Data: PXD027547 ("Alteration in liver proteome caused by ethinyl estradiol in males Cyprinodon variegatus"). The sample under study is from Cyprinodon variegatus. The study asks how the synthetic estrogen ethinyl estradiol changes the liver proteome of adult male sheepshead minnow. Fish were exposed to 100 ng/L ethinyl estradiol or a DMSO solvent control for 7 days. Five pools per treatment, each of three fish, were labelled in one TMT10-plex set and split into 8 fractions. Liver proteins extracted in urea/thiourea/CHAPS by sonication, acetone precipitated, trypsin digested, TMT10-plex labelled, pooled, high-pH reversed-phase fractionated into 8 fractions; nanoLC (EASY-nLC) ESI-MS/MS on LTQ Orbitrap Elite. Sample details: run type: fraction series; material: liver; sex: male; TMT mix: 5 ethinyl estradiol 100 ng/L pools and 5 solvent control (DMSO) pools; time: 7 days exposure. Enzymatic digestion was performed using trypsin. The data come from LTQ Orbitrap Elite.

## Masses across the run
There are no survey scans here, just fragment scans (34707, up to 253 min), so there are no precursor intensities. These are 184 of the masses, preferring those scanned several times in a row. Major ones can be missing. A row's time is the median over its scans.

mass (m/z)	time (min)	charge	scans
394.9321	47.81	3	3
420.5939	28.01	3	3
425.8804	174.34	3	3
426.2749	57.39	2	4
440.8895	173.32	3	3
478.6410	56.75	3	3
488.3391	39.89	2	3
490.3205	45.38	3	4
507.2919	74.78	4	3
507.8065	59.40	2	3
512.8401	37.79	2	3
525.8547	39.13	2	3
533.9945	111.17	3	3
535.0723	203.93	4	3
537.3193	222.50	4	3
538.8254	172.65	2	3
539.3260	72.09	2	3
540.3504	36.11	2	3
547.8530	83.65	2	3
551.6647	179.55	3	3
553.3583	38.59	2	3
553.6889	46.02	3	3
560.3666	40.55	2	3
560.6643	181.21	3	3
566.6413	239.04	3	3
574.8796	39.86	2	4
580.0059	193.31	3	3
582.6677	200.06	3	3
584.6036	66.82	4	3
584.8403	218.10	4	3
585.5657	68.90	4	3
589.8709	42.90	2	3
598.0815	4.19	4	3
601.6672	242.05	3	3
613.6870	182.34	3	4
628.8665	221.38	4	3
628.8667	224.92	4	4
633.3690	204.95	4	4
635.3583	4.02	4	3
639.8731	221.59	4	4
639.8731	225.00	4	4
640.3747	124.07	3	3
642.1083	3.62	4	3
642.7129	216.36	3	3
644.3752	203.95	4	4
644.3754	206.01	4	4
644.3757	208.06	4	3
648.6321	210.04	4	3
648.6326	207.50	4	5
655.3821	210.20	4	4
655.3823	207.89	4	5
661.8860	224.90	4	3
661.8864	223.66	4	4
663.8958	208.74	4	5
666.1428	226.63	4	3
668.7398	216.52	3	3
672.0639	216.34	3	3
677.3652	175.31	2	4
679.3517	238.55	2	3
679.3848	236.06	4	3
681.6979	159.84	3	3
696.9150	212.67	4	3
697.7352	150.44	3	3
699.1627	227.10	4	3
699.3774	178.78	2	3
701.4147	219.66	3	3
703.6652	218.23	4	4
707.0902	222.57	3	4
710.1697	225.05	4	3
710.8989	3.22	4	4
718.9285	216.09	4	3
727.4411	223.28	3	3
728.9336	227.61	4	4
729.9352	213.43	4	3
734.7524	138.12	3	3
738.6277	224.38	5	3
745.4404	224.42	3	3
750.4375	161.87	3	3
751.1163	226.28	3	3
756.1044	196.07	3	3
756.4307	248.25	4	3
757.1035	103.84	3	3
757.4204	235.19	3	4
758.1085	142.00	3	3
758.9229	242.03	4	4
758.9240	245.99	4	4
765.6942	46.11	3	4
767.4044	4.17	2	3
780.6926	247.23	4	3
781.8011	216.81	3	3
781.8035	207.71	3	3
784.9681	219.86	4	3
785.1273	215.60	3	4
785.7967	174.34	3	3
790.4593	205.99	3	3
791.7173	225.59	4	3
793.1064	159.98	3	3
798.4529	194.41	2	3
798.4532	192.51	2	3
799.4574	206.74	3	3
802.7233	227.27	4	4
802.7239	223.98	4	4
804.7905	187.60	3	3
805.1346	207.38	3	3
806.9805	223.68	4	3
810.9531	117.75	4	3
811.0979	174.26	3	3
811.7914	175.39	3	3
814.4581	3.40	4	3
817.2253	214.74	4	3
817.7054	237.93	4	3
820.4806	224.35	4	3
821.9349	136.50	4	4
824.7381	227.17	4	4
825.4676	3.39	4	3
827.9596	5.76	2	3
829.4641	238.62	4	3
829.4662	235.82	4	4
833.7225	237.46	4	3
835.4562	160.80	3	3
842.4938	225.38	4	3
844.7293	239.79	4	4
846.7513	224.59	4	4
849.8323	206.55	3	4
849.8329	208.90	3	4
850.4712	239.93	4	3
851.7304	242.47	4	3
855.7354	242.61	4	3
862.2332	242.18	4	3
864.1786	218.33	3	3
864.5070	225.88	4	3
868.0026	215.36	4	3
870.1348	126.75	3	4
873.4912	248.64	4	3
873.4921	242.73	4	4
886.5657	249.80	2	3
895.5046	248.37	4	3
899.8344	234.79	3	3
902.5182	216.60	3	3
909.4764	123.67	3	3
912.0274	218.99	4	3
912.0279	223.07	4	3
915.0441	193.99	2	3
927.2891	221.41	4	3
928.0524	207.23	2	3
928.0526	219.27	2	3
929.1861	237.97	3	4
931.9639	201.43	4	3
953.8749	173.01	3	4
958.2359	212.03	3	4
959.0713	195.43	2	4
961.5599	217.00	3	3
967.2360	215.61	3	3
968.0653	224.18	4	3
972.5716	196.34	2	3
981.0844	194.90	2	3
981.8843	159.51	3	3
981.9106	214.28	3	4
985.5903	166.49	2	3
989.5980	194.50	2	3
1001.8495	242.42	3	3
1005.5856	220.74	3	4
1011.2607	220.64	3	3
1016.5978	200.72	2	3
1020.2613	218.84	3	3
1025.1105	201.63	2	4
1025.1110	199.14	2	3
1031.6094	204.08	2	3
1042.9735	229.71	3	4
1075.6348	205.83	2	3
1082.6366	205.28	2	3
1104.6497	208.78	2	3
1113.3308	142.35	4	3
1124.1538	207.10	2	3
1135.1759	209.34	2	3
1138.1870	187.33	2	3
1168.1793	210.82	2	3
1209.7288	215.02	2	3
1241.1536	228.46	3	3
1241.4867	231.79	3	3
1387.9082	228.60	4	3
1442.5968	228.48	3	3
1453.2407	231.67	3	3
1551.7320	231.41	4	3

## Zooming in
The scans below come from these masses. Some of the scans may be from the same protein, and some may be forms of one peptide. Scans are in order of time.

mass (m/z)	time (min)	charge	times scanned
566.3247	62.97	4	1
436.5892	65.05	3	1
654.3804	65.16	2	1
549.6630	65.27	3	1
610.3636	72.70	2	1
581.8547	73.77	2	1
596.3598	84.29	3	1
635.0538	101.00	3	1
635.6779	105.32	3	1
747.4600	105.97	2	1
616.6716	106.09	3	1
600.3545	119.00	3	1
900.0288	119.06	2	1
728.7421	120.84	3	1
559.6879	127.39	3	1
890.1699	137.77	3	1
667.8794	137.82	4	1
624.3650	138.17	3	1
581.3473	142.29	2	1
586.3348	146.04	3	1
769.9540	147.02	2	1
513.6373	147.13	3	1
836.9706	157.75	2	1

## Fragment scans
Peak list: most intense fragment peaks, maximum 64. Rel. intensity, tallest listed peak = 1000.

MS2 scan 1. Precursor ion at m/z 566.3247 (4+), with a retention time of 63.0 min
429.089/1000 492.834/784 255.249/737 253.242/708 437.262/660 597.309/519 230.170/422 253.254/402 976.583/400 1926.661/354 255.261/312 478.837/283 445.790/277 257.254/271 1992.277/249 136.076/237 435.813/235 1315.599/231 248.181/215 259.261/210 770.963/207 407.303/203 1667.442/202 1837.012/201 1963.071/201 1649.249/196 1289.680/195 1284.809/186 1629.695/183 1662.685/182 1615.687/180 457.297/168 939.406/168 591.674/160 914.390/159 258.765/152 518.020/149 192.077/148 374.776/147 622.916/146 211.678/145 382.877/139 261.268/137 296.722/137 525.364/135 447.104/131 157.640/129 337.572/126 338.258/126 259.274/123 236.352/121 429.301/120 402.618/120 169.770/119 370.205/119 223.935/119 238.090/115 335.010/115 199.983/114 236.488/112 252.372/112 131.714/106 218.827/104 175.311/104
Top candidate: (tmt)-K(tmt)IIGNHSQTLDPNNPR
Confidence: 0.35
Other possibilities: another sequence or form, 0.65
Protein: Cytochrome P450, family 2, subfamily U, polypeptide 1 (A0A3Q2C955), if the peptide is right
What each peak is:
- y(5), 597.31
- b(3) 2+, 407.30
- b(4) 2+, 435.81
- b(5) 2+, 492.83
- intact tag, 230.17

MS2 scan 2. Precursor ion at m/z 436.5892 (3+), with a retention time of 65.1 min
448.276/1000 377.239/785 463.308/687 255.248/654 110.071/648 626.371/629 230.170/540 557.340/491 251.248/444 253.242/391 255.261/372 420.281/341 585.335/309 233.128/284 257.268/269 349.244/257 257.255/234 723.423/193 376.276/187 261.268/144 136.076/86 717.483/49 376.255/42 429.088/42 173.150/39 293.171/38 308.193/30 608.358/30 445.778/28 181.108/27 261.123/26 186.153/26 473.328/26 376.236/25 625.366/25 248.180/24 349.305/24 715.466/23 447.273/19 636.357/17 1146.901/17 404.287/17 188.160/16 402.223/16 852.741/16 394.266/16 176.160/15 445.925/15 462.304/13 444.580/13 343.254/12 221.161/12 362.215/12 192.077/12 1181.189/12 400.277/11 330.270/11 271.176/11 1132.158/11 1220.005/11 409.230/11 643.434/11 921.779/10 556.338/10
Top candidate: (tmt)-FAHPYSK(tmt)
Confidence: 0.99
Protein: 1,4-alpha-glucan branching enzyme (A0A3Q2GR33)
What each peak is:
- y(1), 376.28
- y(2), 463.31
- y(3), 626.37
- y(4), 723.42
- y(4) 2+, 362.22
- b(1), 377.24
- b(2), 448.28
- b(3), 585.34
- b(3) 2+, 293.17
- y(3)-H2O, 608.36
- a(1), 349.24
- a(2), 420.28
- a(3), 557.34
- internal PY-CO, 233.13
- internal PY, 261.12
- immonium H, 110.07
- immonium Y, 136.08
- intact tag, 230.17

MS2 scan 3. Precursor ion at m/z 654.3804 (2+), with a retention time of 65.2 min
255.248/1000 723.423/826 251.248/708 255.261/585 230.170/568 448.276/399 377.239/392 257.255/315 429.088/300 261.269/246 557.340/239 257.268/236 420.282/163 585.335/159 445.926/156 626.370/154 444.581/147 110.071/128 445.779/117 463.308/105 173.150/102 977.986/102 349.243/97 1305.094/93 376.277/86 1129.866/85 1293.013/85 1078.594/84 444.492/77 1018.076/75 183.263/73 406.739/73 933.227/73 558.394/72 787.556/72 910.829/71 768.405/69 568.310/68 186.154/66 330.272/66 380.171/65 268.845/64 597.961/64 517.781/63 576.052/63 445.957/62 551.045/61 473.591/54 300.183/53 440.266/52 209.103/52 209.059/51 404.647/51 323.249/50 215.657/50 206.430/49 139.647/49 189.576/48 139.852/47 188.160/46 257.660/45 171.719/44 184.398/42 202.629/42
Same neutral mass as scan 2, at another charge and at about the same time. Recurring here: scan 2's b(1), b(2), b(3), y(1), y(2), y(3) and y(4).
Top candidate: (tmt)-FAHPYSK(tmt)
Confidence: 0.98
Protein: 1,4-alpha-glucan branching enzyme (A0A3Q2GR33)
What each peak is:
- y(1), 376.28
- y(2), 463.31
- y(3), 626.37
- y(4), 723.42
- b(1), 377.24
- b(2), 448.28
- b(3), 585.34
- a(1), 349.24
- a(2), 420.28
- a(3), 557.34
- immonium H, 110.07
- intact tag, 230.17

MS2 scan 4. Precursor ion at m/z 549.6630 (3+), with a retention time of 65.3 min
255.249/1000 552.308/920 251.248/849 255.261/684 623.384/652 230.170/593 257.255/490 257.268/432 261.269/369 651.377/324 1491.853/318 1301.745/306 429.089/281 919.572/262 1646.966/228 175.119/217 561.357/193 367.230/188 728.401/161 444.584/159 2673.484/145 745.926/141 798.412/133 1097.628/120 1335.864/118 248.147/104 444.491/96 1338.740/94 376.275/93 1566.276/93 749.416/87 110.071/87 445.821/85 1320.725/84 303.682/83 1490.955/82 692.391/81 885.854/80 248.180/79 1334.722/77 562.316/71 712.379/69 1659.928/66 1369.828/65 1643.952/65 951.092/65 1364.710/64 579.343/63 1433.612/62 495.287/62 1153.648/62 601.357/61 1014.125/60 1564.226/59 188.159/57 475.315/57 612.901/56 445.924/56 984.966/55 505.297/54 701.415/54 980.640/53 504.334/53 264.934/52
Top candidate: (tmt)-GAFGK(tmt)PQGTVAR
Confidence: 0.90
Protein: Ribosomal protein L10 (A0A3Q2E1S8)
What each peak is:
- y(1), 175.12
- y(7), 728.40
- b(3), 505.30
- b(4), 562.32
- b(5), 919.57
- b(8) 2+, 601.36
- b(10) 2+, 701.42
- precursor, 1646.97
- intact tag, 230.17

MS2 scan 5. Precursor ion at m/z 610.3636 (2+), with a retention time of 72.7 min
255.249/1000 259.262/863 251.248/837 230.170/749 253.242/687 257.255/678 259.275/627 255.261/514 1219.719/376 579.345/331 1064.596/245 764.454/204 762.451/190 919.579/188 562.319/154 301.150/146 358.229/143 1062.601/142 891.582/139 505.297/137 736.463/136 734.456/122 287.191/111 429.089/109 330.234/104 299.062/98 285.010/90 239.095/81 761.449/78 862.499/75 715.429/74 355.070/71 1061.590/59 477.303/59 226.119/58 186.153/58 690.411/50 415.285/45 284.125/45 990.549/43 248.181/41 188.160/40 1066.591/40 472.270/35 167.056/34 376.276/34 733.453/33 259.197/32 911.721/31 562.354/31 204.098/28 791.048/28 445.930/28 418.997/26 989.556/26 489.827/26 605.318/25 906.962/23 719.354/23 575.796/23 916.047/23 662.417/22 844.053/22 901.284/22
Relative to scan 4, this peptide measures about 427.25 Da lighter. The peaks in common include scan 4's b(3), b(4) and b(5). Shifted by that mass: scan 4's y(7) to 301.15 (y(3) here).
Top candidate: (tmt)-GAFGK(tmt)PQG
Confidence: 0.75
Other possibilities: another sequence or form, 0.25
Protein: Ribosomal protein L10 (A0A3Q2E1S8), if the peptide is right
What each peak is:
- y(2), 204.10
- y(3), 301.15
- y(5), 715.43
- y(6), 862.50
- b(1), 287.19
- b(2), 358.23
- b(3), 505.30
- b(4), 562.32
- b(5), 919.58
- y(3)-NH3, 284.13
- a(1), 259.20
- a(2), 330.23
- a(3), 477.30
- a(5), 891.58
- precursor, 1219.72
- intact tag, 230.17

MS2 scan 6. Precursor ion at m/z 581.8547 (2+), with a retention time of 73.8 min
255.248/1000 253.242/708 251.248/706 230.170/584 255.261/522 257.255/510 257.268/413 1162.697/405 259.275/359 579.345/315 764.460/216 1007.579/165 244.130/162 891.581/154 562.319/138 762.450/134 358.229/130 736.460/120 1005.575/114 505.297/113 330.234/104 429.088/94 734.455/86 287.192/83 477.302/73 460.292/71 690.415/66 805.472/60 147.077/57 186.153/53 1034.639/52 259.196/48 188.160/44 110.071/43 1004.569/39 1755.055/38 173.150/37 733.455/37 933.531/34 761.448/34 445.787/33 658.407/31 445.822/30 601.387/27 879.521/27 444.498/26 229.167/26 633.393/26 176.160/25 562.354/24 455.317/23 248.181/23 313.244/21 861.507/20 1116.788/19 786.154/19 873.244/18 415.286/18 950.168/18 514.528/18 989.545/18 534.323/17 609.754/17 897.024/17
Compared with scan 4, this peptide measures about 484.27 Da lighter. The peaks in common include scan 4's b(3) and b(4). Moved by the same mass: scan 4's y(7) to 244.13 (y(2) here).
Top candidate: (tmt)-GAFGK(tmt)PQ
Confidence: 0.85
Other possibilities: another sequence or form, 0.15
Protein: Ribosomal protein L10 (A0A3Q2E1S8)
What each peak is:
- y(1), 147.08
- y(2), 244.13
- y(3), 601.39
- y(4), 658.41
- y(5), 805.47
- b(1), 287.19
- b(2), 358.23
- b(3), 505.30
- b(4), 562.32
- b(5) 2+, 460.29
- a(1), 259.20
- a(2), 330.23
- a(3), 477.30
- a(4), 534.32
- precursor, 1162.70
- intact tag, 230.17

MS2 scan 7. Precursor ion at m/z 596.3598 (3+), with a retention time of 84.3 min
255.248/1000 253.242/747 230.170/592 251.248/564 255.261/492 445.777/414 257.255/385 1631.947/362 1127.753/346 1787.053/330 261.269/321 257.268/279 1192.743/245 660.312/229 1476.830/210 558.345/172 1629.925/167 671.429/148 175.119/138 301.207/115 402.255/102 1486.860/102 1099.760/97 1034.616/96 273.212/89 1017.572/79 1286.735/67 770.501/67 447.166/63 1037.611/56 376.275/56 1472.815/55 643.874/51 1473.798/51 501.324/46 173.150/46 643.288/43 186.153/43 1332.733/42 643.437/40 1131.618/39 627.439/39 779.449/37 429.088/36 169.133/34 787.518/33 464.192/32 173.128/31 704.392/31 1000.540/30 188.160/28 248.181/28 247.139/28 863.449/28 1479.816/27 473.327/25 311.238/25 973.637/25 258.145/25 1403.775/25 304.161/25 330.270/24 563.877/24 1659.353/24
Top candidate: (tmt)-ATVGLVK(tmt)PVC(cam)ER
Confidence: 0.99
Protein: Ribonuclease A-domain domain-containing protein (A0A3Q2DVA6)
What each peak is:
- y(1), 175.12
- y(2), 304.16
- y(3), 464.19
- y(5), 660.31
- y(6), 1017.57
- y(9), 1286.74
- y(9) 2+, 643.87
- y(11), 1486.86
- b(1), 301.21
- b(2), 402.26
- b(3), 501.32
- b(4), 558.35
- b(5), 671.43
- b(6), 770.50
- b(7), 1127.75
- y(3)-NH3, 447.17
- y(5)-NH3, 643.29
- y(6)-NH3, 1000.54
- a(1), 273.21
- a(3), 473.33
- a(5), 643.44
- a(7), 1099.76
- precursor, 1787.05
- internal TVG, 258.15
- internal GLVK(tmt), 627.44
- intact tag, 230.17

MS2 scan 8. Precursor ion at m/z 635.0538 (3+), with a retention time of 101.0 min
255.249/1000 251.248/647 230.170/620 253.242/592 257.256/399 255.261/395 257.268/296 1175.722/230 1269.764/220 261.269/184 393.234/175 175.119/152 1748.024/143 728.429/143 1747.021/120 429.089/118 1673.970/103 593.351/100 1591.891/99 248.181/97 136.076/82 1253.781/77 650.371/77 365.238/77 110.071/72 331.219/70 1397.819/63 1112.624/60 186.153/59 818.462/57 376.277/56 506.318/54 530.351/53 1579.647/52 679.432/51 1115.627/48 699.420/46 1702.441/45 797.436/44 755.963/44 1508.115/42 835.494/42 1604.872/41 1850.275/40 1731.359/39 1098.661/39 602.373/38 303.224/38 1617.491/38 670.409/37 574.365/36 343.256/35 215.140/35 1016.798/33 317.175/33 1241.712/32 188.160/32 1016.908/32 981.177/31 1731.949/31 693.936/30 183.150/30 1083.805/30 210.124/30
Top candidate: (tmt)-YISGPAK(tmt)PLTLER
Confidence: 0.99
Protein: Cleavage and polyadenylation specificity factor subunit 5 (A0A3Q2CQQ8)
What each peak is:
- y(1), 175.12
- y(6), 728.43
- y(9), 1253.78
- y(11) 2+, 699.42
- y(12) 2+, 755.96
- b(1), 393.23
- b(2), 506.32
- b(3), 593.35
- b(4), 650.37
- b(6), 818.46
- b(7), 1175.72
- a(1), 365.24
- immonium Y, 136.08
- intact tag, 230.17

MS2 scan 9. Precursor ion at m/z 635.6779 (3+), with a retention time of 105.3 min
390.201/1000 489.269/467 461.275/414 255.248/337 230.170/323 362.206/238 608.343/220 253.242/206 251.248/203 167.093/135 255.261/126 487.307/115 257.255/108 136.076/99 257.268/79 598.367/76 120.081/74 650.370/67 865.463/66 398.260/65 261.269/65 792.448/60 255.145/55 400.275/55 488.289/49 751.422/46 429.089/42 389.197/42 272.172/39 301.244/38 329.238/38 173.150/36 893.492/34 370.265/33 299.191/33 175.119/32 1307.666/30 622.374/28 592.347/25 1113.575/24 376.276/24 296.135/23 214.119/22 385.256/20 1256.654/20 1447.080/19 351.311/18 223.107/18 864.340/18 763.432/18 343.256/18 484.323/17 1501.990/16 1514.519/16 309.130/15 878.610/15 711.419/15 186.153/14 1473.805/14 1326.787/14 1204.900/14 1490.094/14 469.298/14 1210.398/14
Top candidate: (tmt)-VASYTNFTH(cam)NVLPR
Confidence: 0.90
Protein: 1,4-alpha-glucan branching enzyme (A0A3Q2GR33)
What each peak is:
- y(1), 175.12
- y(2), 272.17
- y(3), 385.26
- y(4), 484.32
- y(5), 598.37
- y(6), 792.45
- y(7), 893.49
- b(1), 329.24
- b(2), 400.28
- b(3), 487.31
- b(4), 650.37
- b(5), 751.42
- b(6), 865.46
- b(8), 1113.58
- b(9), 1307.67
- y(2)-NH3, 255.15
- b(3)-H2O, 469.30
- a(1), 301.24
- a(4), 622.37
- immonium F, 120.08
- immonium Y, 136.08
- intact tag, 230.17

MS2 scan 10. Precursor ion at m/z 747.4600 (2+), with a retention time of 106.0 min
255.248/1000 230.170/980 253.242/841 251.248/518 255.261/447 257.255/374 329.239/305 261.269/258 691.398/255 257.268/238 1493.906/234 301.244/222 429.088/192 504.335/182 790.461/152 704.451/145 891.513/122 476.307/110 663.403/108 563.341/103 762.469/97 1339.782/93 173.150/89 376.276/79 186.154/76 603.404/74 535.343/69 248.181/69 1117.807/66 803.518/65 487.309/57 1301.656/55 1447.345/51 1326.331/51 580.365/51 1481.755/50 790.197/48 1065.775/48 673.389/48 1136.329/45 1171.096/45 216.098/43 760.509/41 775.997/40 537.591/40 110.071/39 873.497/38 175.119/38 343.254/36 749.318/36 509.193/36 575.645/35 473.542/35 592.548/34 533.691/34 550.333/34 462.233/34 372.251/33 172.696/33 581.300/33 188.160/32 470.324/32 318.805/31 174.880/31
Top candidate: (tmt)-VFSQVTVQK(tmt)
Confidence: 0.99
Protein: Epidermal growth factor receptor kinase substrate 8-like protein 1 (A0A3Q2DGX3)
What each peak is:
- y(1), 376.28
- y(2), 504.34
- y(3), 603.40
- y(4), 704.45
- y(5), 803.52
- b(1), 329.24
- b(2), 476.31
- b(3), 563.34
- b(4), 691.40
- b(5), 790.46
- b(6), 891.51
- y(2)-NH3, 487.31
- b(4)-H2O, 673.39
- b(6)-H2O, 873.50
- a(1), 301.24
- a(3), 535.34
- a(4), 663.40
- a(5), 762.47
- precursor, 1493.91
- internal FSQV, 462.23
- intact tag, 230.17

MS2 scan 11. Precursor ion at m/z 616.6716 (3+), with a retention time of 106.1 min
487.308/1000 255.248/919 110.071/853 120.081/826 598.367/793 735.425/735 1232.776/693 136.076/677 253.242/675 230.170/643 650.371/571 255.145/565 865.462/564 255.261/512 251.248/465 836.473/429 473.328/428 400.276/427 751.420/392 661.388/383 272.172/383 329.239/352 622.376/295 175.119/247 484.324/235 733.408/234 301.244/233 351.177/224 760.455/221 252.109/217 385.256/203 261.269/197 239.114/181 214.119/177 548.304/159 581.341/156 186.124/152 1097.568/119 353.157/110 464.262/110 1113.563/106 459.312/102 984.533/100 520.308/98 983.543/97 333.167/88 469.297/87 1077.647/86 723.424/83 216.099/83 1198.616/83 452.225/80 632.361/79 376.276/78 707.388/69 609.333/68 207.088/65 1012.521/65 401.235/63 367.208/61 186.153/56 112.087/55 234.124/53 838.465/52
Against scan 9, this peptide measures about 57.02 Da lighter. Recurring here: scan 9's b(4), b(5), b(6), y(1), y(2), y(3), y(4) and y(5). Moved by the same mass: scan 9's y(6) to 735.43, y(7) to 836.47.
Top candidate: (tmt)-VASYTNFTHNVLPR
Confidence: 0.99
Protein: 1,4-alpha-glucan branching enzyme (A0A3Q2GR33)
What each peak is:
- y(1), 175.12
- y(2), 272.17
- y(3), 385.26
- y(4), 484.32
- y(5), 598.37
- y(6), 735.43
- y(7), 836.47
- y(8), 983.54
- b(1), 329.24
- b(2), 400.28
- b(3), 487.31
- b(4), 650.37
- b(5), 751.42
- b(6), 865.46
- b(7), 1012.52
- y(2)-NH3, 255.15
- y(5)-NH3, 581.34
- b(3)-H2O, 469.30
- b(4)-H2O, 632.36
- b(5)-H2O, 733.41
- a(1), 301.24
- a(3), 459.31
- a(4), 622.38
- a(5), 723.42
- a(7), 984.53
- internal NV-CO, 186.12
- internal NV, 214.12
- internal TN, 216.10
- internal TH, 239.11
- internal HN, 252.11
- internal HNV, 351.18
- internal THN, 353.16
- internal THNV, 452.23
- internal HNVL, 464.26
- immonium H, 110.07
- immonium R-NH3, 112.09
- immonium F, 120.08
- immonium Y, 136.08
- intact tag, 230.17

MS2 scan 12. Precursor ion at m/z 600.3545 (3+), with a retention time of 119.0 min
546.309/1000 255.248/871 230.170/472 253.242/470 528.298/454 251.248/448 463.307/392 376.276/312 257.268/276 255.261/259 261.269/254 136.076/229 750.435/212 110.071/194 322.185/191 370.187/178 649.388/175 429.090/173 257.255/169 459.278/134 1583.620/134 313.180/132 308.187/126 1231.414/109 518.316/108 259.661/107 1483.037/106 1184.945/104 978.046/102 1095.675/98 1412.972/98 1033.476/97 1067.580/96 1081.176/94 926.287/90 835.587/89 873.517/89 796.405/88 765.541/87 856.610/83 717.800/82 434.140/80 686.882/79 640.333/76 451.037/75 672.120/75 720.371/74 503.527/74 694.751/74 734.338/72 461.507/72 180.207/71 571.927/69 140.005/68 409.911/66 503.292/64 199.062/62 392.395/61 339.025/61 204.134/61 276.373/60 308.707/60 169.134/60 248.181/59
Top candidate: (tmt)-ATGSPPPVITWSK(tmt)
Confidence: 0.99
Protein: Basement membrane-specific heparan sulfate proteoglycan core protein-like (A0A3Q2DKG6)
What each peak is:
- y(1), 376.28
- y(2), 463.31
- y(3), 649.39
- y(4), 750.44
- b(3), 459.28
- b(4), 546.31
- b(4)-H2O, 528.30
- a(4), 518.32
- intact tag, 230.17

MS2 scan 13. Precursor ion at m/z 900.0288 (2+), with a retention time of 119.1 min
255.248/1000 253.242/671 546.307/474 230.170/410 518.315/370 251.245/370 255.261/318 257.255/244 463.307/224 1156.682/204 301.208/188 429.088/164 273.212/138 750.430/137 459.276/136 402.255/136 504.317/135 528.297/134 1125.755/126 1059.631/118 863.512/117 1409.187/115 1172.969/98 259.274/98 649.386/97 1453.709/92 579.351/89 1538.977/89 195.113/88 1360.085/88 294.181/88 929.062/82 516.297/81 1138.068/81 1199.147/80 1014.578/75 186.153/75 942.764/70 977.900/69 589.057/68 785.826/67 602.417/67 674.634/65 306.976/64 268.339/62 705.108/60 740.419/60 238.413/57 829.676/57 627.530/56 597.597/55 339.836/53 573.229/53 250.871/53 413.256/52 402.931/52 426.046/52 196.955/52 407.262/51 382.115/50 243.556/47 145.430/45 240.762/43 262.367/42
The same neutral mass as scan 12, in a different charge state and at about the same time. Recurring here: that scan's b(3), b(4), y(2), y(3) and y(4).
Top candidate: (tmt)-ATGSPPPVITWSK(tmt)
Confidence: 0.99
Protein: Basement membrane-specific heparan sulfate proteoglycan core protein-like (A0A3Q2DKG6)
What each peak is:
- y(2), 463.31
- y(3), 649.39
- y(4), 750.43
- y(5), 863.51
- y(7), 1059.63
- y(8), 1156.68
- b(1), 301.21
- b(2), 402.26
- b(3), 459.28
- b(4), 546.31
- b(6), 740.42
- b(4)-H2O, 528.30
- a(1), 273.21
- a(4), 518.32
- internal PPV, 294.18
- internal PPVI, 407.26
- internal PPPVI, 504.32
- intact tag, 230.17

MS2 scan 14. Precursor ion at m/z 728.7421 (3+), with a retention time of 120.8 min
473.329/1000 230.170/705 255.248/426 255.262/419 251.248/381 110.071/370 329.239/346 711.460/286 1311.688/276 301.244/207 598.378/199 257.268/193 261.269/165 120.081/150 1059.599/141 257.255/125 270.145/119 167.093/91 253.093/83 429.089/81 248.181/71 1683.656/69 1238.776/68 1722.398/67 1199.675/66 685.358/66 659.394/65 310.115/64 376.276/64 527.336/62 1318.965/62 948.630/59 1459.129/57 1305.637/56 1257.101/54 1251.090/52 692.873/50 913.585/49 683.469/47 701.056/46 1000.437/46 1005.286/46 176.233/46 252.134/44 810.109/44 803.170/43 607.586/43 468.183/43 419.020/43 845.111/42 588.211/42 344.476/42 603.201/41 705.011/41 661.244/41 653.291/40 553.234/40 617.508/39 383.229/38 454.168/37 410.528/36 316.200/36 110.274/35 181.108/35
Top candidate: (tmt)-VPTALFSGGHDTLADPK(tmt)
Confidence: 0.99
Protein: Lipase (A0A3Q2GB36)
What each peak is:
- y(1), 376.28
- y(2), 473.33
- y(4), 659.39
- b(1), 329.24
- b(3), 527.34
- b(4), 598.38
- b(5), 711.46
- b(9), 1059.60
- b(11), 1311.69
- a(1), 301.24
- a(5), 683.47
- internal PTA-H2O, 252.13
- internal PTA, 270.15
- internal GHD, 310.12
- internal PTAL, 383.23
- immonium H, 110.07
- immonium F, 120.08
- intact tag, 230.17

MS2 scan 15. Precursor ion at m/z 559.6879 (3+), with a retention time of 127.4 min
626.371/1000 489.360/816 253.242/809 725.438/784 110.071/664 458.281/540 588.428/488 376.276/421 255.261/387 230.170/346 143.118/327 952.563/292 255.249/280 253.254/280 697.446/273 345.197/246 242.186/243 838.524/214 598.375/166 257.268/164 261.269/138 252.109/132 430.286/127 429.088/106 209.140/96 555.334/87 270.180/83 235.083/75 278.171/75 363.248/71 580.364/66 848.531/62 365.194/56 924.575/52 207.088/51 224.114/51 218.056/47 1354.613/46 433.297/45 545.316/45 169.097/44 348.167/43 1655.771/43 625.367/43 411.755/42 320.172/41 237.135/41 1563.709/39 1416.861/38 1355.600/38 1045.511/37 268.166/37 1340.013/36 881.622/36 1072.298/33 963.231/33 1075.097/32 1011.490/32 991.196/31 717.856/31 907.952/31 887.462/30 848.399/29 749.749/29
Top candidate: (tmt)-DLPAVINHVLK(tmt)
Confidence: 0.99
Protein: Lipase (A0A3Q2GB36)
What each peak is:
- y(1), 376.28
- y(2), 489.36
- y(3), 588.43
- y(4) 2+, 363.25
- b(1), 345.20
- b(2), 458.28
- b(3), 555.33
- b(4), 626.37
- b(5), 725.44
- b(6), 838.52
- b(7), 952.56
- b(8) 2+, 545.32
- y(5)-NH3 2+, 411.76
- a(2), 430.29
- a(4), 598.38
- a(5), 697.45
- a(7), 924.58
- internal PA, 169.10
- internal HV-CO, 209.14
- internal NH-CO, 224.11
- internal HV, 237.14
- internal NH, 252.11
- internal PAV, 268.17
- internal INH, 365.19
- immonium H, 110.07
- intact tag, 230.17

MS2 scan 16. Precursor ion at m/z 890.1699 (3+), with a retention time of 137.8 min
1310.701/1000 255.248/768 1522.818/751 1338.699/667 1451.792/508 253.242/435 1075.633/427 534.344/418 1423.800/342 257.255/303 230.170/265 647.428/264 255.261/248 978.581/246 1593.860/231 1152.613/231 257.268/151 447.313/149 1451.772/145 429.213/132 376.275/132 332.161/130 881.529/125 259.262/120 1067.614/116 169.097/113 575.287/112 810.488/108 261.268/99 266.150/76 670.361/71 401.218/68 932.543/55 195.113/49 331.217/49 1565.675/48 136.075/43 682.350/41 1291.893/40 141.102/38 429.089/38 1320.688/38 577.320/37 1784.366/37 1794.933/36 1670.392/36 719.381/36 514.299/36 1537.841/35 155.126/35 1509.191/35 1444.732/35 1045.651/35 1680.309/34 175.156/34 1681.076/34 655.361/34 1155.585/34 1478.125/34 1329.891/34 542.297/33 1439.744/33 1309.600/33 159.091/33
Top candidate: (tmt)-TEDK(tmt)YGWLAAPPAYISAK(tmt)
Confidence: 0.99
Protein: 1,4-alpha-glucan branching enzyme (A0A3Q2GR33)
What each peak is:
- y(1), 376.28
- y(2), 447.31
- y(3), 534.34
- y(4), 647.43
- y(5), 810.49
- y(6), 881.53
- y(7), 978.58
- y(8), 1075.63
- b(1), 331.22
- b(3), 575.29
- b(4), 932.54
- b(7), 1338.70
- b(8), 1451.79
- b(9), 1522.82
- b(10), 1593.86
- b(7)-H2O, 1320.69
- a(8), 1423.80
- internal AP-CO, 141.10
- internal AP, 169.10
- internal PP, 195.11
- internal APP, 266.15
- internal PAY, 332.16
- internal PPAY, 429.21
- internal PPAYI, 542.30
- immonium Y, 136.08
- immonium W, 159.09
- intact tag, 230.17

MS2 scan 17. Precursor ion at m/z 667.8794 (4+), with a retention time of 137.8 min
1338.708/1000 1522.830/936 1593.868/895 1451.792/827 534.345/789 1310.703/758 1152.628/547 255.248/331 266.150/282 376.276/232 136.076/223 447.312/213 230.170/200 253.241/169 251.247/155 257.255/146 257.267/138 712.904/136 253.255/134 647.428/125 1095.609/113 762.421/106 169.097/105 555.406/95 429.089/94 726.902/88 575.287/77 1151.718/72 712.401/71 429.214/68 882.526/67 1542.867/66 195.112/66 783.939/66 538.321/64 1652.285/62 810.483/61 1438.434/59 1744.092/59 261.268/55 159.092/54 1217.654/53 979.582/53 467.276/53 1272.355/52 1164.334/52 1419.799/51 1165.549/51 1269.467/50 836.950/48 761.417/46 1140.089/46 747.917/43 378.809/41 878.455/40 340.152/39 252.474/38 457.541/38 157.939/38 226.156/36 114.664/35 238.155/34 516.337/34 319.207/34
Same neutral mass as scan 16, at another charge and at about the same time. Shared peaks include that scan's b(7), b(8), b(9), b(10), y(1), y(2), y(3) and y(4).
Top candidate: (tmt)-TEDK(tmt)YGWLAAPPAYISAK(tmt)
Confidence: 0.99
Protein: 1,4-alpha-glucan branching enzyme (A0A3Q2GR33)
What each peak is:
- y(1), 376.28
- y(2), 447.31
- y(3), 534.35
- y(4), 647.43
- y(8) 2+, 538.32
- b(3), 575.29
- b(5), 1095.61
- b(6), 1152.63
- b(7), 1338.71
- b(8), 1451.79
- b(9), 1522.83
- b(10), 1593.87
- y(3)-H2O, 516.34
- b(11)-H2O 2+, 836.95
- internal AP, 169.10
- internal PP, 195.11
- internal APP, 266.15
- internal PPAY, 429.21
- immonium Y, 136.08
- immonium W, 159.09
- intact tag, 230.17

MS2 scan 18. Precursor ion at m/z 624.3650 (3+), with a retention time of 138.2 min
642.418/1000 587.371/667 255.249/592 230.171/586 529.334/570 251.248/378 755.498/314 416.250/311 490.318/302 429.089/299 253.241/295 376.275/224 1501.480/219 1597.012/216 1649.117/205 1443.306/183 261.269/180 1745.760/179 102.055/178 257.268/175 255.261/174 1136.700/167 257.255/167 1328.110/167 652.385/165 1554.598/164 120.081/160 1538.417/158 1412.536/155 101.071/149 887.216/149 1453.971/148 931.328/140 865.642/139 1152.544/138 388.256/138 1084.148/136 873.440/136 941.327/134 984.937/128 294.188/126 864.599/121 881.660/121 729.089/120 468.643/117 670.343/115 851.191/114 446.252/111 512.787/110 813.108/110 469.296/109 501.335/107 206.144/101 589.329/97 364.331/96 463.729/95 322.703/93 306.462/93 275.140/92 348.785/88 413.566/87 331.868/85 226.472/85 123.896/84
Top candidate: (tmt)-WLLLQSGEQPNK(tmt)
Confidence: 0.99
Protein: NADH dehydrogenase [ubiquinone] iron-sulfur protein 5 (A0A3Q2DDH7)
What each peak is:
- y(1), 376.28
- y(2), 490.32
- y(3), 587.37
- y(3) 2+, 294.19
- b(1), 416.25
- b(2), 529.33
- b(3), 642.42
- b(4), 755.50
- a(1), 388.26
- a(2), 501.34
- immonium Q, 101.07
- immonium E, 102.06
- intact tag, 230.17

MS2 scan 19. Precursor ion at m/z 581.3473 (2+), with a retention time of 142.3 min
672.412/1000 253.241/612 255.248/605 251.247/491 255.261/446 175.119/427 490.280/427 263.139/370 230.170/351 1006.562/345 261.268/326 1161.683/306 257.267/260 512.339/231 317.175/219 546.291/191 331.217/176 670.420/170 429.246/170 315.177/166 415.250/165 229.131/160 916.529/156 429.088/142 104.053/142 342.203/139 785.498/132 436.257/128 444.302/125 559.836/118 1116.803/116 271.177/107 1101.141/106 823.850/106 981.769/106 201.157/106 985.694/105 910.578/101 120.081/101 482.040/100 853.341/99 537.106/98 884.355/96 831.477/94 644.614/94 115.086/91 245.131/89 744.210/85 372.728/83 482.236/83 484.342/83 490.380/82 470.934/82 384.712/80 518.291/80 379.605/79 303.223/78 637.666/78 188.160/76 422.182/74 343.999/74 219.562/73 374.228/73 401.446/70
Top candidate: (tmt)-TILDLMAR
Confidence: 0.95
Protein: Cytochrome P450, family 2, subfamily U, polypeptide 1 (A0A3Q2C955)
What each peak is:
- y(1), 175.12
- y(4), 490.28
- y(7), 831.48
- b(1), 331.22
- b(2), 444.30
- b(4), 672.41
- b(5), 785.50
- b(6), 916.53
- y(2)-NH3, 229.13
- a(1), 303.22
- precursor, 1161.68
- internal ILD, 342.20
- immonium M, 104.05
- intact tag, 230.17

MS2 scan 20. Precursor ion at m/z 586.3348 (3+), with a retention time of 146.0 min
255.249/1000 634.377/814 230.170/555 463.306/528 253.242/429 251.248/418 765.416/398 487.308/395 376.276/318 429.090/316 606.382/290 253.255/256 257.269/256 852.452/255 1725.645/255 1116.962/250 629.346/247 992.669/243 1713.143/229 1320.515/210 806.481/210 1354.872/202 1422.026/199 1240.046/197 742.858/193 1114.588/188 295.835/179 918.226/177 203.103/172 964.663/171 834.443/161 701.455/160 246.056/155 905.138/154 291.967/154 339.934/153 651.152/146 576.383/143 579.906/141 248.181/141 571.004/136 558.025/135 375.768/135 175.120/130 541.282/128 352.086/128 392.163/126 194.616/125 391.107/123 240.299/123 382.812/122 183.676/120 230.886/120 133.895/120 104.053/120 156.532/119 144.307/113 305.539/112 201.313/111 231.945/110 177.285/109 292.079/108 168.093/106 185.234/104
Top candidate: (tmt)-LSGFMSVTEISK(tmt)
Confidence: 0.99
Protein: Anamorsin (CIAPIN1, A0A3Q2G0S1)
What each peak is:
- y(1), 376.28
- y(2), 463.31
- y(5), 806.48
- b(3), 487.31
- b(4), 634.38
- b(5), 765.42
- b(6), 852.45
- b(6)-H2O, 834.44
- a(4), 606.38
- immonium M, 104.05
- intact tag, 230.17

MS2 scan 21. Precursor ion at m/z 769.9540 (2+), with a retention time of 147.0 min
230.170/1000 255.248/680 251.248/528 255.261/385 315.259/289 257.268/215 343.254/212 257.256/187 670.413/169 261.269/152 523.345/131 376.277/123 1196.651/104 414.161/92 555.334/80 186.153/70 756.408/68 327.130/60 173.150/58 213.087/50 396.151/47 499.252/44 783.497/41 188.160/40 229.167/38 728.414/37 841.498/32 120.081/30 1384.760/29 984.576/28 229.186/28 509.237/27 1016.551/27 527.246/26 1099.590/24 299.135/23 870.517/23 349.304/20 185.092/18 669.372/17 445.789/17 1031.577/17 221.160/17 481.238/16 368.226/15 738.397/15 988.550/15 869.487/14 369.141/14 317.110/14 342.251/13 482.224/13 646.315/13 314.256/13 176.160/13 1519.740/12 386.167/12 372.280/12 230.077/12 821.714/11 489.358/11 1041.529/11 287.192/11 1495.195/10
Top candidate: (tmt)-LPDNSLFFK(tmt)
Confidence: 0.99
Protein: 1,4-alpha-glucan branching enzyme (A0A3Q2GR33)
What each peak is:
- y(1), 376.28
- y(2), 523.35
- y(3), 670.41
- y(4), 783.50
- y(6), 984.58
- y(7), 1099.59
- y(8), 1196.65
- b(1), 343.25
- b(3), 555.33
- b(4), 669.37
- b(5), 756.41
- b(6), 869.49
- b(7), 1016.55
- b(5)-H2O, 738.40
- a(1), 315.26
- a(5), 728.41
- a(6), 841.50
- internal DNS, 317.11
- internal PDN, 327.13
- internal PDNS, 414.16
- internal PDNSL, 527.25
- immonium F, 120.08
- intact tag, 230.17

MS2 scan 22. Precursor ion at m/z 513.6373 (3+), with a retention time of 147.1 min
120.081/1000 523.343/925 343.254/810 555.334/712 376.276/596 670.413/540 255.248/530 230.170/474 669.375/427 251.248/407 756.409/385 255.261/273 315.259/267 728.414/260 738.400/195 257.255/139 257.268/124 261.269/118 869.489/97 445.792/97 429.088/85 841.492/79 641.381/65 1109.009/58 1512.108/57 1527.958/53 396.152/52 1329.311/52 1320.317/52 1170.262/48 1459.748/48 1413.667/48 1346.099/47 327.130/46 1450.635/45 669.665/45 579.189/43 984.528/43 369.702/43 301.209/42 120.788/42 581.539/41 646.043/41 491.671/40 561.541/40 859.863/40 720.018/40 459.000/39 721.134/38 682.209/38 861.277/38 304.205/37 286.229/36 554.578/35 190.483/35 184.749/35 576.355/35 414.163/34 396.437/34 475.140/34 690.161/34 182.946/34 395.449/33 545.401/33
Same neutral mass as scan 21, in a different charge state and at about the same time. Recurring here: scan 21's b(1), b(3), b(4), b(5), b(6), y(1), y(2) and y(3).
Top candidate: (tmt)-LPDNSLFFK(tmt)
Confidence: 0.99
Protein: 1,4-alpha-glucan branching enzyme (A0A3Q2GR33)
What each peak is:
- y(1), 376.28
- y(2), 523.34
- y(3), 670.41
- b(1), 343.25
- b(3), 555.33
- b(4), 669.38
- b(5), 756.41
- b(6), 869.49
- b(5)-H2O, 738.40
- a(1), 315.26
- a(4), 641.38
- a(5), 728.41
- a(6), 841.49
- internal PDN, 327.13
- internal PDNS, 414.16
- immonium F, 120.08
- intact tag, 230.17

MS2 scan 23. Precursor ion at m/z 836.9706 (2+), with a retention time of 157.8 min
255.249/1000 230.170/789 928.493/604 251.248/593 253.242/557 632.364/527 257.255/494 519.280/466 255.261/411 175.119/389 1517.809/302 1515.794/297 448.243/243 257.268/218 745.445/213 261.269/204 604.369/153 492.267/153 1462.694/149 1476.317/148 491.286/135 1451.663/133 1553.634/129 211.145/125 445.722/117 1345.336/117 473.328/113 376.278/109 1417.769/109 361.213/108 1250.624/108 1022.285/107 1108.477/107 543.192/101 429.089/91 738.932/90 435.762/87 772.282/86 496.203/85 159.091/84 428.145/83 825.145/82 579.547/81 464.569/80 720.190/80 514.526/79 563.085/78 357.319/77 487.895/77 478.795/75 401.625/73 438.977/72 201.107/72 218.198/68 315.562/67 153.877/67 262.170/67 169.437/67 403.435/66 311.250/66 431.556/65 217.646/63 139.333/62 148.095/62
Top candidate: (tmt)-MSALIPMSPIIDR
Confidence: 0.99
Protein: 1,4-alpha-glucan branching enzyme (A0A3Q2GR33)
What each peak is:
- y(1), 175.12
- y(8), 928.49
- b(1), 361.21
- b(2), 448.24
- b(3), 519.28
- b(4), 632.36
- b(5), 745.45
- a(3), 491.29
- a(4), 604.37
- intact tag, 230.17

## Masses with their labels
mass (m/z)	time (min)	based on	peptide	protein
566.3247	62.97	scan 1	(tmt)-K(tmt)IIGNHSQTLDPNNPR (only a guess)	Cytochrome P450, family 2, subfamily U, polypeptide 1 (A0A3Q2C955), if the peptide is right
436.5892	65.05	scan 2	(tmt)-FAHPYSK(tmt)	1,4-alpha-glucan branching enzyme (A0A3Q2GR33)
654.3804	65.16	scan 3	(tmt)-FAHPYSK(tmt)	1,4-alpha-glucan branching enzyme (A0A3Q2GR33)
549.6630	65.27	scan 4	(tmt)-GAFGK(tmt)PQGTVAR	Ribosomal protein L10 (A0A3Q2E1S8)
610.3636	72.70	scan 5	(tmt)-GAFGK(tmt)PQG (uncertain)	Ribosomal protein L10 (A0A3Q2E1S8), if the peptide is right
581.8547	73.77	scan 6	(tmt)-GAFGK(tmt)PQ	Ribosomal protein L10 (A0A3Q2E1S8)
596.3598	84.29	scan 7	(tmt)-ATVGLVK(tmt)PVC(cam)ER	Ribonuclease A-domain domain-containing protein (A0A3Q2DVA6)
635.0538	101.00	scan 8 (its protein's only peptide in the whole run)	(tmt)-YISGPAK(tmt)PLTLER	Cleavage and polyadenylation specificity factor subunit 5 (A0A3Q2CQQ8) (rests on one peptide)
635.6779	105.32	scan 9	(tmt)-VASYTNFTH(cam)NVLPR	1,4-alpha-glucan branching enzyme (A0A3Q2GR33)
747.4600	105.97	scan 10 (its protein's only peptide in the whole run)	(tmt)-VFSQVTVQK(tmt)	Epidermal growth factor receptor kinase substrate 8-like protein 1 (A0A3Q2DGX3) (rests on one peptide)
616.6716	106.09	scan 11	(tmt)-VASYTNFTHNVLPR	1,4-alpha-glucan branching enzyme (A0A3Q2GR33)
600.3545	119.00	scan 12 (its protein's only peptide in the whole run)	(tmt)-ATGSPPPVITWSK(tmt)	Basement membrane-specific heparan sulfate proteoglycan core protein-like (A0A3Q2DKG6) (rests on one peptide)
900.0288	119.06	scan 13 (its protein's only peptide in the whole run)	(tmt)-ATGSPPPVITWSK(tmt)	Basement membrane-specific heparan sulfate proteoglycan core protein-like (A0A3Q2DKG6) (rests on one peptide)
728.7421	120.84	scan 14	(tmt)-VPTALFSGGHDTLADPK(tmt)	Lipase (A0A3Q2GB36)
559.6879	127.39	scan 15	(tmt)-DLPAVINHVLK(tmt)	Lipase (A0A3Q2GB36)
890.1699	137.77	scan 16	(tmt)-TEDK(tmt)YGWLAAPPAYISAK(tmt)	1,4-alpha-glucan branching enzyme (A0A3Q2GR33)
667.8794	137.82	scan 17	(tmt)-TEDK(tmt)YGWLAAPPAYISAK(tmt)	1,4-alpha-glucan branching enzyme (A0A3Q2GR33)
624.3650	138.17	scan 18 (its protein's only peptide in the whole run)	(tmt)-WLLLQSGEQPNK(tmt)	NADH dehydrogenase [ubiquinone] iron-sulfur protein 5 (A0A3Q2DDH7) (rests on one peptide)
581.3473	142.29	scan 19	(tmt)-TILDLMAR	Cytochrome P450, family 2, subfamily U, polypeptide 1 (A0A3Q2C955)
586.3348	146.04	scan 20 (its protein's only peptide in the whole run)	(tmt)-LSGFMSVTEISK(tmt)	CIAPIN1 (rests on one peptide)
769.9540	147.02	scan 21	(tmt)-LPDNSLFFK(tmt)	1,4-alpha-glucan branching enzyme (A0A3Q2GR33)
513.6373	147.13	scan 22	(tmt)-LPDNSLFFK(tmt)	1,4-alpha-glucan branching enzyme (A0A3Q2GR33)
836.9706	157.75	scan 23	(tmt)-MSALIPMSPIIDR	1,4-alpha-glucan branching enzyme (A0A3Q2GR33)

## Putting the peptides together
- Scans 2, 3, 9, 11, 16, 17, 21, 22 and 23: 5 peptides of 1,4-alpha-glucan branching enzyme (A0A3Q2GR33). These scans cover residues 66-74, 95-101, 198-211, 488-500 and 575-592 of its 680 residues.
- Scans 4 and 6: 2 peptides of Ribosomal protein L10 (A0A3Q2E1S8). These scans cover residues 117-128 of its 215 residues. Scan 5 may belong here too.
- Scans 14 and 15: 2 peptides of Lipase (A0A3Q2GB36). These scans cover residues 141-151 and 322-338 of its 386 residues.